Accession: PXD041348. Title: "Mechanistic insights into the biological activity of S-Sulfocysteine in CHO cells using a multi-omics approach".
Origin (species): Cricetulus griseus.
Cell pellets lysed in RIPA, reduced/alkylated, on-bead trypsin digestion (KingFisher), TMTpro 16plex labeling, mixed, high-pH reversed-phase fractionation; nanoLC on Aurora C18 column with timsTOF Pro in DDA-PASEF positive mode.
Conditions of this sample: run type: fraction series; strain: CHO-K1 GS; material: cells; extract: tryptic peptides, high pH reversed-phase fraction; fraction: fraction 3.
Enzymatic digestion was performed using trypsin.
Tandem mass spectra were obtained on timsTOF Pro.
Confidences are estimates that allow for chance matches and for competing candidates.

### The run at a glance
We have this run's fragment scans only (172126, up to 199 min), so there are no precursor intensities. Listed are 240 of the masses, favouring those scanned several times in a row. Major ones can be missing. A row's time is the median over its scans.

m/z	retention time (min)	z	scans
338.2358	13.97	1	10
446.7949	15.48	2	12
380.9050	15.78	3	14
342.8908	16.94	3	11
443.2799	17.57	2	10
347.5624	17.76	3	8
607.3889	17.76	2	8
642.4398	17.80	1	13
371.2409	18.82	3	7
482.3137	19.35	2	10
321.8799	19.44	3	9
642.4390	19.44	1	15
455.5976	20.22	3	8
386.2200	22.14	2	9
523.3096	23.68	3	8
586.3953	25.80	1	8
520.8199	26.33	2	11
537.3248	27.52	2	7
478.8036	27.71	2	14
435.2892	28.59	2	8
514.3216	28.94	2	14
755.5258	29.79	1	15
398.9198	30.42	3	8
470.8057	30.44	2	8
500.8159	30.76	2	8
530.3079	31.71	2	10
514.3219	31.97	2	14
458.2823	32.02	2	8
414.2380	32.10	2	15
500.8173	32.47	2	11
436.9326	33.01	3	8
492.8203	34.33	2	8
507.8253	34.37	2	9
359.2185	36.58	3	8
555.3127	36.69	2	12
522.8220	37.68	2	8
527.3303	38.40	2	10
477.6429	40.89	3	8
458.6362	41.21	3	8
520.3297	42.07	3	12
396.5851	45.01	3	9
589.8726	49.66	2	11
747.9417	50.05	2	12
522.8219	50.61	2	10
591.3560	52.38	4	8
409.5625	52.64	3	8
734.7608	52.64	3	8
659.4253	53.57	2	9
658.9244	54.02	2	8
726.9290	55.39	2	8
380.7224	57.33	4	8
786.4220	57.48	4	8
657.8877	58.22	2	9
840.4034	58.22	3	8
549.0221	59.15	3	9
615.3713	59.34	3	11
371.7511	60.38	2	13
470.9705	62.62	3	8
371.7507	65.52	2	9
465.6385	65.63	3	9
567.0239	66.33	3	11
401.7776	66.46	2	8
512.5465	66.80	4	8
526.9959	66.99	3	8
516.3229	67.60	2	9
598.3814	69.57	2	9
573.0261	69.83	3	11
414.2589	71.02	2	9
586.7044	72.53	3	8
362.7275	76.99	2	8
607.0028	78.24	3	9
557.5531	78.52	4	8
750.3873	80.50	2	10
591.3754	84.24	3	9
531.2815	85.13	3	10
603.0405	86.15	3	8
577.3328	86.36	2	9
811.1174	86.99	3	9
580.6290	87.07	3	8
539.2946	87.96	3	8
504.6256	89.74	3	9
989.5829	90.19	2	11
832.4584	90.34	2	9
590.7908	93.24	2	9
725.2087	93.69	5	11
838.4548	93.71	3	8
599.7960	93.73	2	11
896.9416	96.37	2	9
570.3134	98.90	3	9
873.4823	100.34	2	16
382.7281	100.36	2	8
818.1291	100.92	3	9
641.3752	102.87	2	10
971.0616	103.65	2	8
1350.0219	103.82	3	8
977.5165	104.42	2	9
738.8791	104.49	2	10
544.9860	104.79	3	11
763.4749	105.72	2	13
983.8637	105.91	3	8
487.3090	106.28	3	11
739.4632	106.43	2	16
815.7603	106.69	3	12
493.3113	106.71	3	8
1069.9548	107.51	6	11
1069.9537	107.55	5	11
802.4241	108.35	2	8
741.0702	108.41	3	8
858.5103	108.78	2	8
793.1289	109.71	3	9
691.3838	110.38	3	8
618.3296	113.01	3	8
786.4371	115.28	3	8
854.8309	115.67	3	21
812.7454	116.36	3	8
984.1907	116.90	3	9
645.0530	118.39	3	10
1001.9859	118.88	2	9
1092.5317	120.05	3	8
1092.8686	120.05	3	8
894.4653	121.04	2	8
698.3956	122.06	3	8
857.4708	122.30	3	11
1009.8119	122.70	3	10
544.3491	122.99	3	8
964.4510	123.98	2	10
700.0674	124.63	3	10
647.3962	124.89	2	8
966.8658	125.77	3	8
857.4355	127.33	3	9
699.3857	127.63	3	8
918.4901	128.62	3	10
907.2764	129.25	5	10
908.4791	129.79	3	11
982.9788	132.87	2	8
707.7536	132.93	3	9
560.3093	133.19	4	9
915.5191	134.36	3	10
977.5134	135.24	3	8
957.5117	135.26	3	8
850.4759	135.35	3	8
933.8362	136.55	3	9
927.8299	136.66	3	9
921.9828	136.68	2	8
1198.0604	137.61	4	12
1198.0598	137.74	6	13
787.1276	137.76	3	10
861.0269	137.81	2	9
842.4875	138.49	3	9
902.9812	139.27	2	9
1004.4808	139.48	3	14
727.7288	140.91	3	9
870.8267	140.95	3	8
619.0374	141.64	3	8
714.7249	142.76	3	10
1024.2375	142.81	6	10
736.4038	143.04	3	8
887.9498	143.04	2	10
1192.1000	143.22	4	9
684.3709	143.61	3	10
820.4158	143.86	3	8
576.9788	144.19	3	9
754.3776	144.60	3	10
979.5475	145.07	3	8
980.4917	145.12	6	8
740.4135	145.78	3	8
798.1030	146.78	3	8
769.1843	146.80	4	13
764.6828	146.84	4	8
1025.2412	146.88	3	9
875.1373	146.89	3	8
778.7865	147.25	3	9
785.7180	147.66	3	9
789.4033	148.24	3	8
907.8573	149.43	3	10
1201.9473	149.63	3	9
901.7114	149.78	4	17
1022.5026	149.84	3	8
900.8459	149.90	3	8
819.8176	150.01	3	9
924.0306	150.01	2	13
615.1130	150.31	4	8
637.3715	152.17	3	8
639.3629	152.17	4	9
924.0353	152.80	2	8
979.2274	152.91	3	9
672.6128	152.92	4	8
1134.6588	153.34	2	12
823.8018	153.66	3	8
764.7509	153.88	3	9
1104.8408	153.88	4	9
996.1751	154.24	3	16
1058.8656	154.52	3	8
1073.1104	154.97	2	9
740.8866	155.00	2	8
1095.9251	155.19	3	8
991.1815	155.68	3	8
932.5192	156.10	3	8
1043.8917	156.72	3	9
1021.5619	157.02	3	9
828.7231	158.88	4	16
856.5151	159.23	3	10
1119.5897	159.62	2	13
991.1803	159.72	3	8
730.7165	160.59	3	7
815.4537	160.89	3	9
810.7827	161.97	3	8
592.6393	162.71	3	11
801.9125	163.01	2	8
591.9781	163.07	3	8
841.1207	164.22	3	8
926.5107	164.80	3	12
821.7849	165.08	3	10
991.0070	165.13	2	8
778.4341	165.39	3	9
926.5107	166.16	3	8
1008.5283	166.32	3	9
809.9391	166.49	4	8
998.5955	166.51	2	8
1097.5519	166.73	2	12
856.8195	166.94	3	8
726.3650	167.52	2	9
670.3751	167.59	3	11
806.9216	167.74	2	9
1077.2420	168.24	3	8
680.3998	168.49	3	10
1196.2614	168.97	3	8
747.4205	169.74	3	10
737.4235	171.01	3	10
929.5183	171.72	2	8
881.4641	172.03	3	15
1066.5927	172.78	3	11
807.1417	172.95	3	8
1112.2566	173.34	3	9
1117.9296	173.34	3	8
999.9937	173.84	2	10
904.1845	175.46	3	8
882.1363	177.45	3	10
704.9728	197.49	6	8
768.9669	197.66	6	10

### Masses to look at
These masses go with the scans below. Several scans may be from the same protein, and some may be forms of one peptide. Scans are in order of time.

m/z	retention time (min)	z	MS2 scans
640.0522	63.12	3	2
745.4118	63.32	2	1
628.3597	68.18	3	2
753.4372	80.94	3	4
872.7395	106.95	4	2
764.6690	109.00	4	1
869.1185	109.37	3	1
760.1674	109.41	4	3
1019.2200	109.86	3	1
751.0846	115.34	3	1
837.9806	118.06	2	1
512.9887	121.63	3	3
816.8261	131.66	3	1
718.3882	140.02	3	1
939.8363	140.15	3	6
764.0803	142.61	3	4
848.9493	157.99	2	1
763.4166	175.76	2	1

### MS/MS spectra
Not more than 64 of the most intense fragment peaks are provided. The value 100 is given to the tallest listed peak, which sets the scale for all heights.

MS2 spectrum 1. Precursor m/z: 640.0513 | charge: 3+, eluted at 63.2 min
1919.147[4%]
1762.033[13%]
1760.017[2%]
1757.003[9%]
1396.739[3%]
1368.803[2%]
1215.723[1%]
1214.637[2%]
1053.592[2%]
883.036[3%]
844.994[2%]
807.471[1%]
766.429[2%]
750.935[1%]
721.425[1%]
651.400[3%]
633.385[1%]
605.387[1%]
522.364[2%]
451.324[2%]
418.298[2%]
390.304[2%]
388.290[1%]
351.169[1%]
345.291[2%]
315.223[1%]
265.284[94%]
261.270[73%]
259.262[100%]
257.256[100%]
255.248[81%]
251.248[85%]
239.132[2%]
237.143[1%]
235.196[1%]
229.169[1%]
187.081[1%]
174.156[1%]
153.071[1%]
Match: [TMTpro]-LSQSK[TMTpro]DEAK[TMTpro]
Match probability: 90%
Source protein: Poly [ADP-ribose] polymerase 1 (PARP1, Q9R152)
Fragment matches: 390.304 a1+, 418.298 b1+, 451.324 y1+, 522.364 y2+, 605.387 a3+, 633.385 b3+, 651.400 y3+, 750.935 y8++, 766.429 y4+

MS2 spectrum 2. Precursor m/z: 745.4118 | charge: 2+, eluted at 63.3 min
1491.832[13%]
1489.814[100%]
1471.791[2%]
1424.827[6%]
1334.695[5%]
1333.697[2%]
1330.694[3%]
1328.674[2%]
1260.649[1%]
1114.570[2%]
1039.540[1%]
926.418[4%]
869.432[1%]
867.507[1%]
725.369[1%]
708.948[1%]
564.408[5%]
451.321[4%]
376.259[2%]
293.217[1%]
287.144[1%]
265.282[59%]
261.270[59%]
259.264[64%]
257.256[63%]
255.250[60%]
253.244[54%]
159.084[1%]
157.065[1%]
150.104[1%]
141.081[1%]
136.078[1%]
Match: [TMTpro]-AC[Carbamidomethyl]STSDLK[TMTpro]
Match probability: 90%
Source protein: Poly [ADP-ribose] polymerase 1 (PARP1, Q9R152)
Fragment matches: 376.259 b1+, 451.321 y1+, 564.408 y2+, 867.507 y5+, 926.418 b6+, 1114.570 y7+, 1489.814 parent+

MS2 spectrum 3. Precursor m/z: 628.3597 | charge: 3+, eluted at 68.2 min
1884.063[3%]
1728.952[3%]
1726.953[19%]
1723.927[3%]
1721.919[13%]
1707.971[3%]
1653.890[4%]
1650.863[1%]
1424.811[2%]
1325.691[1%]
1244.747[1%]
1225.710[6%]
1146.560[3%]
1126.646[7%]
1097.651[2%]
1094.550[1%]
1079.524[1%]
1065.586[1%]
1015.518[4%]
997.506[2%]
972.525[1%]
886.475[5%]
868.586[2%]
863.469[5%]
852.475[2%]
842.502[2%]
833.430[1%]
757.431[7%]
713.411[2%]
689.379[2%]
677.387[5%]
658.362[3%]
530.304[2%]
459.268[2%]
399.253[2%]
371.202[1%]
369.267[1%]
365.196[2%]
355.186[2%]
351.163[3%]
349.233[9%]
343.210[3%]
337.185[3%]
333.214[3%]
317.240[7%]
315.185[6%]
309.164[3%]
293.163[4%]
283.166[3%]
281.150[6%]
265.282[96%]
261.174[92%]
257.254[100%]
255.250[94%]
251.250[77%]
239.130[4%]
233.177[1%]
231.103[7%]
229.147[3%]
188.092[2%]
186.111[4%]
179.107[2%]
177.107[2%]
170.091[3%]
Match: [TMTpro]-K[TMTpro]MEEVQAANVR
Match probability: 90%
Source protein: Poly [ADP-ribose] polymerase 1 (PARP1, Q9R152)
Fragment matches: 369.267 b1++, 371.202 y3-NH3+, 459.268 y4+, 530.304 y5+, 658.362 y6+, 677.387 b6++, 757.431 y7+, 886.475 y8+, 997.506 y9-H2O+, 1015.518 y9+, 1126.646 b4+, 1146.560 y10+, 1225.710 b5+, 1424.811 b7+

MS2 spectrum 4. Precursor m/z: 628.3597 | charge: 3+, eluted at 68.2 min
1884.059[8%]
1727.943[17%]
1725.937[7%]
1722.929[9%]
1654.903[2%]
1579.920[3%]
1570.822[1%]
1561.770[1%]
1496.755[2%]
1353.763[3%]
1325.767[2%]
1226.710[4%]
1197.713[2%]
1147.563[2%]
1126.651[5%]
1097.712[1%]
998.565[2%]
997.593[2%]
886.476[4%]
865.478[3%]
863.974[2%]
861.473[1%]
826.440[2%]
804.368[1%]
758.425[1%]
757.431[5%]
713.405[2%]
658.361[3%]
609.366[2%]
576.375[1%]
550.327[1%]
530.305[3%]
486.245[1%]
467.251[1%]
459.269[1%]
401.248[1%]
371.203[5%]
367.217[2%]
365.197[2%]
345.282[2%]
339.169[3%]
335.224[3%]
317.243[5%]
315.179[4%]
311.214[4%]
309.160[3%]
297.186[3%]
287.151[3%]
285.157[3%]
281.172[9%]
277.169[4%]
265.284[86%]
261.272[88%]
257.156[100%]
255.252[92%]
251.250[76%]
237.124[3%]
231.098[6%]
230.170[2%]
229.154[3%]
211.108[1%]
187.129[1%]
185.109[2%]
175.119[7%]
Same precursor as scan 3 and at about the same time. The peaks in common include that scan's b4+, y4+, y5+, y6+, y7+ and y8+.
Match: [TMTpro]-K[TMTpro]MEEVQAANVR
Match probability: 99%
Source protein: Poly [ADP-ribose] polymerase 1 (PARP1, Q9R152)
Fragment matches: 175.119 y1+, 257.156 y2-NH3+, 285.157 internal ANV, 371.203 y3-NH3+, 459.269 y4+, 530.305 y5+, 658.361 y6+, 757.431 y7+, 886.476 y8+, 997.593 b3+, 1126.651 b4+, 1325.767 a6+, 1353.763 b6+

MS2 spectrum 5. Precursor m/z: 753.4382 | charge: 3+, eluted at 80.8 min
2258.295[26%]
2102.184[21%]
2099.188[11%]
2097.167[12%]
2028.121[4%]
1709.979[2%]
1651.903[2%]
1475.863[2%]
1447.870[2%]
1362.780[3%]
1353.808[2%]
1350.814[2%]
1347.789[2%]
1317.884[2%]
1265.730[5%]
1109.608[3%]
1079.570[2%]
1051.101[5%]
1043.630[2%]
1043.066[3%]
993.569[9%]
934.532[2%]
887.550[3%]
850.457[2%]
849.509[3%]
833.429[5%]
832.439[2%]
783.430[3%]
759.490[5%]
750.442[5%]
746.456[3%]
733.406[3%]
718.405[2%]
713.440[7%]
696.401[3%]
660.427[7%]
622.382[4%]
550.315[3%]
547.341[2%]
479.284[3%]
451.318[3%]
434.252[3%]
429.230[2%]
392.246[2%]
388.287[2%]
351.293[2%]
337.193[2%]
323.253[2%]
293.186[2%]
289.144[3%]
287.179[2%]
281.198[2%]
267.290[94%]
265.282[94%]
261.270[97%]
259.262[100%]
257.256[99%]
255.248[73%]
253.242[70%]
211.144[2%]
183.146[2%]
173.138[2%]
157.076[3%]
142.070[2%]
Match: [TMTpro]-SSAPADK[TMTpro]PLSNMK[TMTpro]
Match probability: 90%
Source protein: a variant or close relative of Poly [ADP-ribose] polymerase 1 (PARP1, Q9R152)
Fragment matches: 392.246 b1+, 451.318 y1+, 479.284 b2+, 550.315 b3+, 696.401 y3+, 713.440 y7++, 718.405 b5+, 783.430 y4+, 833.429 b6+, 993.569 y6+, 1265.730 b7+, 1362.780 b8+, 1447.870 a9+, 1475.863 b9+, 2258.295 parent+

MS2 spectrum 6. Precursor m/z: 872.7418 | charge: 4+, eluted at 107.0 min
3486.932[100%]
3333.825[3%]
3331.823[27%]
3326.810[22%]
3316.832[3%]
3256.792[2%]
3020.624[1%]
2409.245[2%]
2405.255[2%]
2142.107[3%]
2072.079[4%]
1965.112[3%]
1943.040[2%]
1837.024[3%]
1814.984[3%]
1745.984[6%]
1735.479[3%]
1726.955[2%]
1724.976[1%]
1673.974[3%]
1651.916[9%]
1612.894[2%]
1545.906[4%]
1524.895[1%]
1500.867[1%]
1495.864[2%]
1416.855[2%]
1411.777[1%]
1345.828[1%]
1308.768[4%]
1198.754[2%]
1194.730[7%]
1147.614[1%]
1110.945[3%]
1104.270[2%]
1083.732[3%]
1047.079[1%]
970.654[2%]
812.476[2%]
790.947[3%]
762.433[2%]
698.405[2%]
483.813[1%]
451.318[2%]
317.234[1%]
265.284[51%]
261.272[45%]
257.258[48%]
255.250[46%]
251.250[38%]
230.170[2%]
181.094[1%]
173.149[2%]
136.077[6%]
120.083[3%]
Match: [TMTpro]-K[TMTpro]QTIDNSQGAYQEAFDISK[TMTpro]K[TMTpro]
Match probability: 99%
Source protein: 14-3-3 protein theta (Ywhaq, A0A8C2N6A1)
Fragment matches: 136.077 imm. Y, 451.318 y1+, 483.813 b3++, 698.405 b7++, 762.433 b8++, 790.947 b9++, 970.654 y3+, 1047.079 y13++, 1083.732 y4+, 1147.614 y15++, 1194.730 b5+, 1198.754 y5+, 1308.768 b6+, 1345.828 y6+, 1416.855 y7+, 1545.906 y8+, 1651.916 b10+, 1673.974 y9+, 1814.984 b11+, 1837.024 y10+, 1943.040 b12+, 2072.079 b13+, 2409.245 y16+, 3020.624 b19-NH3+

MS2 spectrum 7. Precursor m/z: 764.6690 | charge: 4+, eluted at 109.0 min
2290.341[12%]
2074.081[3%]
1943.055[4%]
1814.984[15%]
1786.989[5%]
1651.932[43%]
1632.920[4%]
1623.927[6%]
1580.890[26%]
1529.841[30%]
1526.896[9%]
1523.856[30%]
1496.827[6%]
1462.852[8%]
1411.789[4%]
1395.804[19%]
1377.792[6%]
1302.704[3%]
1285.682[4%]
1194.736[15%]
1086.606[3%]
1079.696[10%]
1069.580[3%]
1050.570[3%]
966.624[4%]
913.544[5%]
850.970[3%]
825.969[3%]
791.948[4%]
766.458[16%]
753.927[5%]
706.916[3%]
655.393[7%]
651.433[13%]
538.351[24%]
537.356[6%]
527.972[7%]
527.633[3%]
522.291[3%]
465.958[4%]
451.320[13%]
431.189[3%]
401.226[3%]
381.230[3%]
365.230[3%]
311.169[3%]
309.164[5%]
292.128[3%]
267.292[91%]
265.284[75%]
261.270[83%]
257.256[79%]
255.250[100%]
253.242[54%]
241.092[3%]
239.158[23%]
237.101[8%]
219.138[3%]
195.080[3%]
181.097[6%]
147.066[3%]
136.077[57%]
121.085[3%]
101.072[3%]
Against scan 6, the neutral mass is about 432.29 Da lighter. Recurring here: that scan's b5+, b10+, b11+, b12+ and y1+. Moved by the same mass: scan 6's y3+ to 538.351 (y2+ here), y4+ to 651.433 (y3+ here), y5+ to 766.458 (y4+ here), y6+ to 913.544 (y5+ here).
Match: [TMTpro]-K[TMTpro]QTIDNSQGAYQEAFDISK[TMTpro]
Match probability: 99%
Source protein: 14-3-3 protein theta (Ywhaq, A0A8C2N6A1)
Fragment matches: 101.072 imm. Q, 136.077 imm. Y, 292.128 internal GAY, 451.320 y1+, 538.351 y2+, 651.433 y3+, 753.927 b8-NH3++, 766.458 y4+, 913.544 y5+, 966.624 b3+, 1079.696 b4+, 1194.736 b5+, 1377.792 b7-H2O+, 1395.804 b7+, 1523.856 b8+, 1580.890 b9+, 1623.927 a10+, 1651.932 b10+, 1786.989 a11+, 1814.984 b11+, 1943.055 b12+

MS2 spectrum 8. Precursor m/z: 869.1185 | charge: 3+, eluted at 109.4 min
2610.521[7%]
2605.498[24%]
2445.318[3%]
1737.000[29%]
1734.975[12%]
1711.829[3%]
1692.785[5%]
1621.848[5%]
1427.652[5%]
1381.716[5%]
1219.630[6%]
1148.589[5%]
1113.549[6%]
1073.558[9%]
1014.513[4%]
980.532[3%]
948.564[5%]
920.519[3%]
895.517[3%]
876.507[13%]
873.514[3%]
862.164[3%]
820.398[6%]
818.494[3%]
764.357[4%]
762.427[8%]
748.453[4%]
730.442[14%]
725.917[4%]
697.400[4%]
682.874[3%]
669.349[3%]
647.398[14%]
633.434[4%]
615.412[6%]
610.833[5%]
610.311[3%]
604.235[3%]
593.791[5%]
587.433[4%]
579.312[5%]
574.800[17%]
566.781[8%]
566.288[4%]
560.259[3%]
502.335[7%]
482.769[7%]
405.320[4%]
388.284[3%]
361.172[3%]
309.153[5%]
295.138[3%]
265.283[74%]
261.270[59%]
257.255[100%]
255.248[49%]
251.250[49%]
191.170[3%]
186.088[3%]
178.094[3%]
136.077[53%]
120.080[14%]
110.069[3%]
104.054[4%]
Match: [TMTpro]-QTIDNSQGAYQEAFDIS[Dehydrated]K[TMTpro]
Match probability: 40%
Also possible: anything else [60%]
Source protein: 14-3-3 protein theta (Ywhaq, A0A8C2N6A1), if the peptide is right
Fragment matches: 120.080 imm. F, 136.077 imm. Y, 502.335 y2-H2O+, 615.412 y3-H2O+, 633.434 y3+, 647.398 b3+, 730.442 y4-H2O+, 748.453 y4+, 762.427 b4+, 895.517 y5+, 948.564 y6-H2O+, 1073.558 b7-H2O+, 1148.589 b8+, 1219.630 b9+, 1692.785 b13-H2O+, 1711.829 y13-H2O+

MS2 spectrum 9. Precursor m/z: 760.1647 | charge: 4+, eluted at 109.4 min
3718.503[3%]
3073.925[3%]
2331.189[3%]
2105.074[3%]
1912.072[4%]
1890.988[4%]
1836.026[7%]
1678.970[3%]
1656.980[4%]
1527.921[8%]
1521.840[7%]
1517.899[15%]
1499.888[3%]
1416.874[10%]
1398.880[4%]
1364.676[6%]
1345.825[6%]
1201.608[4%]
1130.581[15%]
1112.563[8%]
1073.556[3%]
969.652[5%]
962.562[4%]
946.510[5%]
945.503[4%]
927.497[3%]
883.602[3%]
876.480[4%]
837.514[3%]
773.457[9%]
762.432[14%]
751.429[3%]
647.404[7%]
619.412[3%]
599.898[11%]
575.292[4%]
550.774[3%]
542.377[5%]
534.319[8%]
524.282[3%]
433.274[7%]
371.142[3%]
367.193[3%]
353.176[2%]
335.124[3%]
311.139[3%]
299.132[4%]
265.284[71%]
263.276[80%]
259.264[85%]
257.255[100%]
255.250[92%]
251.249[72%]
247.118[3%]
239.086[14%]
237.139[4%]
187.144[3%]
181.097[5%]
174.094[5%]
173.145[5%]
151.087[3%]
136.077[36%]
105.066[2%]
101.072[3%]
Relative to scan 6, this peptide measures about 450.31 Da lighter. The peaks in common include scan 6's y6+ and y7+. Shifted by that mass: that scan's b10+ to 1201.608 (b9+ here), b11+ to 1364.676 (b10+ here).
Match: [TMTpro]-QTIDNS[Dehydrated]QGAYQEAFDISK[TMTpro]K[TMTpro]
Match probability: 90%
Source protein: 14-3-3 protein theta (Ywhaq, A0A8C2N6A1)
Fragment matches: 101.072 imm. Q, 136.077 imm. Y, 433.274 b1+, 534.319 b2+, 542.377 y4++, 599.898 y5++, 619.412 a3+, 647.404 b3+, 762.432 b4+, 773.457 y8++, 876.480 b5+, 927.497 b6-H2O+, 945.503 b6+, 1073.556 b7+, 1112.563 b8-H2O+, 1130.581 b8+, 1201.608 b9+, 1345.825 y6+, 1364.676 b10+, 1398.880 y7-H2O+, 1416.874 y7+, 1527.921 y8-H2O+

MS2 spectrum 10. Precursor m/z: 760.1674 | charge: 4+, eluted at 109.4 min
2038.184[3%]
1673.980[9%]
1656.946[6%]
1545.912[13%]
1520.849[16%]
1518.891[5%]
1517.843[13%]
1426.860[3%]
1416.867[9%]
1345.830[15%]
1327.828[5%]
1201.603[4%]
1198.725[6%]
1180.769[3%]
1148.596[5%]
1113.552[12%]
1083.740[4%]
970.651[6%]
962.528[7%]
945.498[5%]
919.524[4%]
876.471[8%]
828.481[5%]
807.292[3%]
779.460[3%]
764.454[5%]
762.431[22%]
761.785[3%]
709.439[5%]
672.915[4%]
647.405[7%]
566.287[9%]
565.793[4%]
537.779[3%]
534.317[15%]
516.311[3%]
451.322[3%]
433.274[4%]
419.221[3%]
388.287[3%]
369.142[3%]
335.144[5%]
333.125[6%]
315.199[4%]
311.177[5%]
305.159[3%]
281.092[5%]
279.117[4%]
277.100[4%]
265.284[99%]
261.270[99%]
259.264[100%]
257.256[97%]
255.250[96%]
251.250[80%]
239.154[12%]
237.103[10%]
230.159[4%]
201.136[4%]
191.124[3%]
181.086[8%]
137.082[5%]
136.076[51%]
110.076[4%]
The same precursor as scan 9 and at about the same time. Recurring here: scan 9's b2+, b3+, b4+, b5+, b6+, b9+, y6+ and y7+.
Match: [TMTpro]-QTIDNS[Dehydrated]QGAYQEAFDISK[TMTpro]K[TMTpro]
Match probability: 85%
Also possible: anything else [15%]
Source protein: 14-3-3 protein theta (Ywhaq, A0A8C2N6A1)
Fragment matches: 136.076 imm. Y, 433.274 b1+, 451.322 y1+, 516.311 b2-H2O+, 534.317 b2+, 647.405 b3+, 762.431 b4+, 764.454 y8-H2O++, 828.481 y9-H2O++, 876.471 b5+, 945.498 b6+, 970.651 y3+, 1083.740 y4+, 1113.552 b8-NH3+, 1180.769 y5-H2O+, 1201.603 b9+, 1327.828 y6-H2O+, 1345.830 y6+, 1416.867 y7+, 1545.912 y8+, 1656.946 y9-NH3+, 1673.980 y9+

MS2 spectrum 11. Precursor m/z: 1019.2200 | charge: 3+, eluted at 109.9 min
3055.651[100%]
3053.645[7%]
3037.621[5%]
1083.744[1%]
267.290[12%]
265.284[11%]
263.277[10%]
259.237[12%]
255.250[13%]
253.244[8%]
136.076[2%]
Match: [TMTpro]-QTIDNSQGAYQEAFDISK[TMTpro]K[TMTpro]
Match probability: 60%
Also possible: anything else [40%]
Source protein: 14-3-3 protein theta (Ywhaq, A0A8C2N6A1), if the peptide is right
Fragment matches: 136.076 imm. Y, 1083.744 y4+, 3055.651 parent+

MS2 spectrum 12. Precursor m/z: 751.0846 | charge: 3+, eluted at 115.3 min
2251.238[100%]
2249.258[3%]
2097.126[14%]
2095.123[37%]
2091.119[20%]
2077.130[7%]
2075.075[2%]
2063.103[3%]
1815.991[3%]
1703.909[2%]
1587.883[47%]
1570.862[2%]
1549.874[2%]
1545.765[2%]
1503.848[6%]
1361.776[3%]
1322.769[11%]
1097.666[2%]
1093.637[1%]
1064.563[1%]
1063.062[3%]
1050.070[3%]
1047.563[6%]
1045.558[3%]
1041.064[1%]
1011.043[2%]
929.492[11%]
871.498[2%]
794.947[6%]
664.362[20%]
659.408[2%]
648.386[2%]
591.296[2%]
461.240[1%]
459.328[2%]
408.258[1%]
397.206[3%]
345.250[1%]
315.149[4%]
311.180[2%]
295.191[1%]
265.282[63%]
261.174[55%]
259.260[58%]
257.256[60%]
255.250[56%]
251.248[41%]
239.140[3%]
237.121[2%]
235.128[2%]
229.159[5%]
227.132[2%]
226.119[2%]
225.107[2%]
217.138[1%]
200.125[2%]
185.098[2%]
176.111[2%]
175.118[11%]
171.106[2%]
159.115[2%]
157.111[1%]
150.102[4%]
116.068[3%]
Match: [TMTpro]-MLDPEK[TMTpro]PQLGMIDR
Match probability: 90%
Source protein: Poly [ADP-ribose] polymerase 1 (PARP1, Q9R152)
Fragment matches: 175.118 y1+, 408.258 a1+, 591.296 y5+, 664.362 b3+, 929.492 y8+, 1322.769 b6+, 1361.776 y9+, 1570.862 y11-NH3+, 1587.883 y11+, 1815.991 y13+, 2077.130 b13+, 2251.238 parent+

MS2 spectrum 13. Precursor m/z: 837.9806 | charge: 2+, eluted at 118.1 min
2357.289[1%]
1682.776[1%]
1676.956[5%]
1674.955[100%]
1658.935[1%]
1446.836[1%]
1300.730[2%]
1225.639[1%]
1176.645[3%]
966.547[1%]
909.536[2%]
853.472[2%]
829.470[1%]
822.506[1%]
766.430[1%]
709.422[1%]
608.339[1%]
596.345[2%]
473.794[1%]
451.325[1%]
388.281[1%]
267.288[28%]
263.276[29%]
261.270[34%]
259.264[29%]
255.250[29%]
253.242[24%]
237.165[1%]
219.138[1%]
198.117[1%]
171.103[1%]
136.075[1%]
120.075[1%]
Match: [TMTpro]-GFSLLSAEDK[TMTpro]
Match probability: 90%
Source protein: Poly [ADP-ribose] polymerase 1 (PARP1, Q9R152)
Fragment matches: 451.325 y1+, 596.345 b3+, 709.422 b4+, 766.430 y4+, 822.506 b5+, 829.470 parent-NH3++, 853.472 y5+, 909.536 b6+, 966.547 y6+, 1674.955 parent+

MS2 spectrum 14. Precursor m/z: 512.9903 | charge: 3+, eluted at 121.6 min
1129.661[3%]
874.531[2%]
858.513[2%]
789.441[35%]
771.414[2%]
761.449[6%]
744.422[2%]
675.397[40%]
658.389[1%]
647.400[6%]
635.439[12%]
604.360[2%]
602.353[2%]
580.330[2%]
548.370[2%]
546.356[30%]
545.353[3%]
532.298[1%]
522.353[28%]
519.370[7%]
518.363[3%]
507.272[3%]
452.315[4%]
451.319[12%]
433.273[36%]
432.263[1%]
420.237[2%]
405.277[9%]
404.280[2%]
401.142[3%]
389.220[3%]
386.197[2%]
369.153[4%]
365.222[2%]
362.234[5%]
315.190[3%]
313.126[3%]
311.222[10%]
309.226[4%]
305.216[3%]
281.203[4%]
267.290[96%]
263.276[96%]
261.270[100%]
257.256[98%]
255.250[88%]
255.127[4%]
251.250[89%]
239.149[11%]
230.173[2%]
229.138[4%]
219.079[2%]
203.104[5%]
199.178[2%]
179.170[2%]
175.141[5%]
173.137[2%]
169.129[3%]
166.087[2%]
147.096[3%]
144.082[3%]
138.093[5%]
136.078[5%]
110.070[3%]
Match: [TMTpro]-GAIENLLAK[TMTpro]
Match probability: 98%
Source protein: E3 ubiquitin-protein ligase TRIM33 (Trim33, A0A8C2M4I1)
Fragment matches: 305.216 intact tag, 362.234 b1+, 405.277 a2+, 433.273 b2+, 451.319 y1+, 518.363 a3+, 522.353 y2+, 546.356 b3+, 635.439 y3+, 647.400 a4+, 675.397 b4+, 761.449 a5+, 789.441 b5+

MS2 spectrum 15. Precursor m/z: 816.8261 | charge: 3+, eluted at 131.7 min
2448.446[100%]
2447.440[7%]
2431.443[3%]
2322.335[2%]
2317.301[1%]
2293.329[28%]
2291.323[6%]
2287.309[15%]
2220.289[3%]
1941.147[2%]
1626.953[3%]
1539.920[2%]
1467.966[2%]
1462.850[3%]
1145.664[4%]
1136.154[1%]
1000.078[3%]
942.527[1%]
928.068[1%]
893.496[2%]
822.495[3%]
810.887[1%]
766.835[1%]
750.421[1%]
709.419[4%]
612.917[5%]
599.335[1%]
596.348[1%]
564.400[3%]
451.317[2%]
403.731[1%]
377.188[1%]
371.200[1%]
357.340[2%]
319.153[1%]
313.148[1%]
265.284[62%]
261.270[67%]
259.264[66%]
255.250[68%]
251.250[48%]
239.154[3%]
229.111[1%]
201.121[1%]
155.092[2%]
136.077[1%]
Compared with scan 13, the neutral mass is about 773.51 Da heavier. Recurring here: scan 13's b3+, b4+, b5+ and y1+. Shifted by that mass: that scan's y4+ to 1539.920 (y8+ here), y5+ to 1626.953 (y9+ here).
Match: [TMTpro]-GFSLLSAEDK[TMTpro]EVLK[TMTpro]
Match probability: 90%
Source protein: Poly [ADP-ribose] polymerase 1 (PARP1, Q9R152)
Fragment matches: 451.317 y1+, 564.400 y2+, 596.348 b3+, 612.917 y5++, 709.419 b4+, 822.495 b5+, 893.496 b11++, 1539.920 y8+, 1626.953 y9+, 2448.446 parent+

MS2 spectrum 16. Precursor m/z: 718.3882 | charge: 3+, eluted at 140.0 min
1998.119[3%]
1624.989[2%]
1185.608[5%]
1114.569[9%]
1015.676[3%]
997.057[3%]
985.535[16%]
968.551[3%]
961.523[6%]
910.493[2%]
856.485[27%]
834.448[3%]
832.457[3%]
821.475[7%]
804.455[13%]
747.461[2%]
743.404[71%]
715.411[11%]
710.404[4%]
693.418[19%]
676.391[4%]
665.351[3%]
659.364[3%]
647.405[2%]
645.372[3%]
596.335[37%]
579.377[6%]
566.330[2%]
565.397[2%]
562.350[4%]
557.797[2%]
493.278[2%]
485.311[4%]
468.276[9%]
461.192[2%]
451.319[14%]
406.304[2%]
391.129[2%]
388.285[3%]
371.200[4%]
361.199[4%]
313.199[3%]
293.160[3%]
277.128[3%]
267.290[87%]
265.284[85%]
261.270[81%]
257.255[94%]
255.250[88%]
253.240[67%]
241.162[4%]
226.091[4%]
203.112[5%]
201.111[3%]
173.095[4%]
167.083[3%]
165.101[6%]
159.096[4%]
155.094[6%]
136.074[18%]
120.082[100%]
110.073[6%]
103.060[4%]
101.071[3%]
Match: [TMTpro]-YQFLEEAFQNQK[TMTpro]
Match probability: 85%
Also possible: [TMTpro]-YQFIEEAFQNQK[TMTpro] [10%]
Source protein: E3 ubiquitin-protein ligase TRIM33 (Trim33, A0A8C2M4I1)
Fragment matches for the leading candidate: 101.071 imm. Q, 120.082 imm. F, 136.074 imm. Y, 451.319 y1+, 468.276 b1+, 562.350 y2-NH3+, 579.377 y2+, 596.335 b2+, 676.391 y3-NH3+, 693.418 y3+, 715.411 a3+, 743.404 b3+, 804.455 y4-NH3+, 821.475 y4+, 856.485 b4+, 968.551 y5+, 985.535 b5+, 1114.569 b6+, 1185.608 b7+

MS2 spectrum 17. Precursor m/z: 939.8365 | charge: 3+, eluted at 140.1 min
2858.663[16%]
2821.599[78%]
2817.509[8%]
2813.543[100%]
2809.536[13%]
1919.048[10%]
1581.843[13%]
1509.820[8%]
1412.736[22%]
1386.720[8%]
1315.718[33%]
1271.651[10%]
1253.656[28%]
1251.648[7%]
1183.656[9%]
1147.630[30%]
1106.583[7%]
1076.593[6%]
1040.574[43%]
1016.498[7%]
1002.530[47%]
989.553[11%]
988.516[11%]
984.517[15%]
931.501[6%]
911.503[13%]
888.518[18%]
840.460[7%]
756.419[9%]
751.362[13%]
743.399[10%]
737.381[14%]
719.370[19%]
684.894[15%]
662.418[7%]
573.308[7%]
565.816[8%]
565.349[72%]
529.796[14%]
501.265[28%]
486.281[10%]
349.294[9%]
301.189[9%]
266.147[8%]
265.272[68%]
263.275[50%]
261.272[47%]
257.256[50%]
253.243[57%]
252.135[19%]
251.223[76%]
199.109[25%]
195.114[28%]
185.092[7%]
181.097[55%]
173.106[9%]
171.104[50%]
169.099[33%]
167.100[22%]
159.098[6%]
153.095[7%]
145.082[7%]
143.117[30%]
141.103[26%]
Match: [TMTpro]-IFPPETSAPAPPAPPPSVTSAPTAVN
Match probability: 85%
Also possible: anything else [15%]
Source protein: a variant or close relative of Poly [ADP-ribose] polymerase 1 (PARP1, Q9R152)
Fragment matches: 501.265 y5+, 662.418 b3+, 719.370 y23+++, 888.518 b5+, 989.553 b6+, 1076.593 b7+, 1147.630 b8+, 1315.718 b10+, 1509.820 b12+, 2817.509 parent+

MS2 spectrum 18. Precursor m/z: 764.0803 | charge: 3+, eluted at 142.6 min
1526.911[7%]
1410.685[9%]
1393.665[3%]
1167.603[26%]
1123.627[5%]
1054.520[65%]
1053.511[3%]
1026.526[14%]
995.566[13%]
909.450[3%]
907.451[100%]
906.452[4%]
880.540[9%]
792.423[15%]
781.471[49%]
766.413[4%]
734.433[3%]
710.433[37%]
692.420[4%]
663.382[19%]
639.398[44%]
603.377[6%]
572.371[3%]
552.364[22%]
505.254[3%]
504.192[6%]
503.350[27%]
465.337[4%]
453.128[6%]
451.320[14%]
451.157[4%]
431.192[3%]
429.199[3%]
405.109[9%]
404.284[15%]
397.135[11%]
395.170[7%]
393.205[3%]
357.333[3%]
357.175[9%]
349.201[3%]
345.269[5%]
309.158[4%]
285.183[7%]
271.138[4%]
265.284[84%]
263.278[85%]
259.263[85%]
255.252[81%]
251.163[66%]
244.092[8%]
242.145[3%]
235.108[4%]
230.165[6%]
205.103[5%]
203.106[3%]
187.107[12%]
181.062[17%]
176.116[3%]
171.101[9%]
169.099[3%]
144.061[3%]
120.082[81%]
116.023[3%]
Match: [TMTpro]-VVC[Carbamidomethyl]EDFLQDVAASTK[TMTpro]
Match probability: 99%
Source protein: Poly [ADP-ribose] polymerase 1 (PARP1, Q9R152)
Fragment matches: 120.082 imm. F, 244.092 internal QD, 357.175 internal LQD, 404.284 b1+, 405.109 internal C[Carbamidomethyl]ED, 451.320 y1+, 503.350 b2+, 552.364 y2+, 639.398 y3+, 663.382 b3+, 692.420 y4-H2O+, 710.433 y4+, 781.471 y5+, 792.423 b4+, 880.540 y6+, 907.451 b5+, 995.566 y7+, 1026.526 a6+, 1054.520 b6+, 1123.627 y8+, 1167.603 b7+, 1393.665 b9-NH3+, 1410.685 b9+

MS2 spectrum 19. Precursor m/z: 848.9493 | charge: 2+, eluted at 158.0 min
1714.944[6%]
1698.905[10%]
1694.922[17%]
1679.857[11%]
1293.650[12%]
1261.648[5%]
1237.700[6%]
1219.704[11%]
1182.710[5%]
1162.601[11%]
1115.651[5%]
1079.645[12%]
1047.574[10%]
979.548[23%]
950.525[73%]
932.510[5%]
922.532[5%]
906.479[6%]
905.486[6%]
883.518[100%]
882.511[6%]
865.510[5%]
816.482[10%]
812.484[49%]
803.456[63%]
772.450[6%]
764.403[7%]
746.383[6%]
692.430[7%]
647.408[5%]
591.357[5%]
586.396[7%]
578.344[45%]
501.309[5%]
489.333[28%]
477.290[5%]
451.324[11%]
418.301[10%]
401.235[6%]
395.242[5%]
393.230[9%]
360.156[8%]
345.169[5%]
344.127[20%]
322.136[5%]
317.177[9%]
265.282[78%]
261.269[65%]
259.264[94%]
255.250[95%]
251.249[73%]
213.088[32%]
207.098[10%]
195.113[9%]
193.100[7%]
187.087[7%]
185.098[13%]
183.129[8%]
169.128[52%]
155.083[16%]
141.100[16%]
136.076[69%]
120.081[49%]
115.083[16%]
Match: [TMTpro]-IAPPEAPVTGYMF
Match probability: 99%
Source protein: Poly [ADP-ribose] polymerase 1 (PARP1, Q9R152)
Fragment matches: 120.081 imm. F, 136.076 imm. Y, 418.301 b1+, 489.333 b2+, 586.396 b3+, 812.484 b5+, 865.510 b6-H2O+, 883.518 b6+, 1079.645 b8+, 1219.704 b10-H2O+, 1237.700 b10+

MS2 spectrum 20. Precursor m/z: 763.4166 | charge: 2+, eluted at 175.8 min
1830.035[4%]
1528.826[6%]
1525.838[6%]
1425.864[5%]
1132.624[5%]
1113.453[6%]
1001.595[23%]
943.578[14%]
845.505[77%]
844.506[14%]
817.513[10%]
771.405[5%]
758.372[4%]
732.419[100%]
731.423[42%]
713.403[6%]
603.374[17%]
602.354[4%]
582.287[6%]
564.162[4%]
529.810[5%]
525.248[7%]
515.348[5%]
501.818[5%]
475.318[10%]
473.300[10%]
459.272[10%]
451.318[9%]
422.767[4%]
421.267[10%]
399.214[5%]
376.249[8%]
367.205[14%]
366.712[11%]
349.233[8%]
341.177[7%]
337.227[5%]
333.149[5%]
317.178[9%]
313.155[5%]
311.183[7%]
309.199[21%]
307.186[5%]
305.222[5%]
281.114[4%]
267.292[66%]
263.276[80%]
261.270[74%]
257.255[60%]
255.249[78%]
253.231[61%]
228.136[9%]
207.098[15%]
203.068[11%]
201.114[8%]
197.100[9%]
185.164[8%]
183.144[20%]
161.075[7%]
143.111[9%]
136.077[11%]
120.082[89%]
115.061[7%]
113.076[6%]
Match: [TMTpro]-AVQELVGMIFD
Match probability: 99%
Source protein: Poly [ADP-ribose] polymerase 1 (PARP1, Q9R152)
Fragment matches: 120.082 imm. F, 281.114 y2+, 376.249 b1+, 475.318 b2+, 525.248 y4+, 603.374 b3+, 732.419 b4+, 817.513 a5+, 845.505 b5+, 1001.595 b7+, 1132.624 b8+

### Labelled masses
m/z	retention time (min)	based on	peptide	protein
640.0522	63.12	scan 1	[TMTpro]-LSQSK[TMTpro]DEAK[TMTpro]	PARP1
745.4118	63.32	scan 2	[TMTpro]-AC[Carbamidomethyl]STSDLK[TMTpro]	PARP1
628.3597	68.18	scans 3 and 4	[TMTpro]-K[TMTpro]MEEVQAANVR	PARP1
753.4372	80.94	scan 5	[TMTpro]-SSAPADK[TMTpro]PLSNMK[TMTpro]	a variant or close relative of PARP1
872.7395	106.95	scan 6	[TMTpro]-K[TMTpro]QTIDNSQGAYQEAFDISK[TMTpro]K[TMTpro]	Ywhaq
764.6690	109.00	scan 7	[TMTpro]-K[TMTpro]QTIDNSQGAYQEAFDISK[TMTpro]	Ywhaq
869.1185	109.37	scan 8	[TMTpro]-QTIDNSQGAYQEAFDIS[Dehydrated]K[TMTpro] (only a guess)	Ywhaq, if the peptide is right
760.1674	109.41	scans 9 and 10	[TMTpro]-QTIDNS[Dehydrated]QGAYQEAFDISK[TMTpro]K[TMTpro]	Ywhaq
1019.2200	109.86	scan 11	[TMTpro]-QTIDNSQGAYQEAFDISK[TMTpro]K[TMTpro] (uncertain)	Ywhaq, if the peptide is right
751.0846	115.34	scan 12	[TMTpro]-MLDPEK[TMTpro]PQLGMIDR	PARP1
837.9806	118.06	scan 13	[TMTpro]-GFSLLSAEDK[TMTpro]	PARP1
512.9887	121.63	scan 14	[TMTpro]-GAIENLLAK[TMTpro]	Trim33
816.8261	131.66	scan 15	[TMTpro]-GFSLLSAEDK[TMTpro]EVLK[TMTpro]	PARP1
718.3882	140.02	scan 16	[TMTpro]-YQFLEEAFQNQK[TMTpro]	Trim33
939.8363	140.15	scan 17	[TMTpro]-IFPPETSAPAPPAPPPSVTSAPTAVN	a variant or close relative of PARP1
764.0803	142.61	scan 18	[TMTpro]-VVC[Carbamidomethyl]EDFLQDVAASTK[TMTpro]	PARP1
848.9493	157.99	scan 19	[TMTpro]-IAPPEAPVTGYMF	PARP1
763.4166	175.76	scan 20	[TMTpro]-AVQELVGMIFD	PARP1

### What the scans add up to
- Scans 1, 2, 3, 4, 5, 12, 13, 15, 17, 18, 19 and 20: 11 peptides of Poly [ADP-ribose] polymerase 1 (PARP1, Q9R152) or of its close relatives.
- Scans 6, 7, 9 and 10: 3 peptides of 14-3-3 protein theta (Ywhaq, A0A8C2N6A1). These scans cover residues 139-158 of its 245 residues. Scans 8 and 11 may belong here too.
- Scans 14 and 16: 2 peptides of E3 ubiquitin-protein ligase TRIM33 (Trim33, A0A8C2M4I1). These scans cover residues 310-330 of its 1127 residues.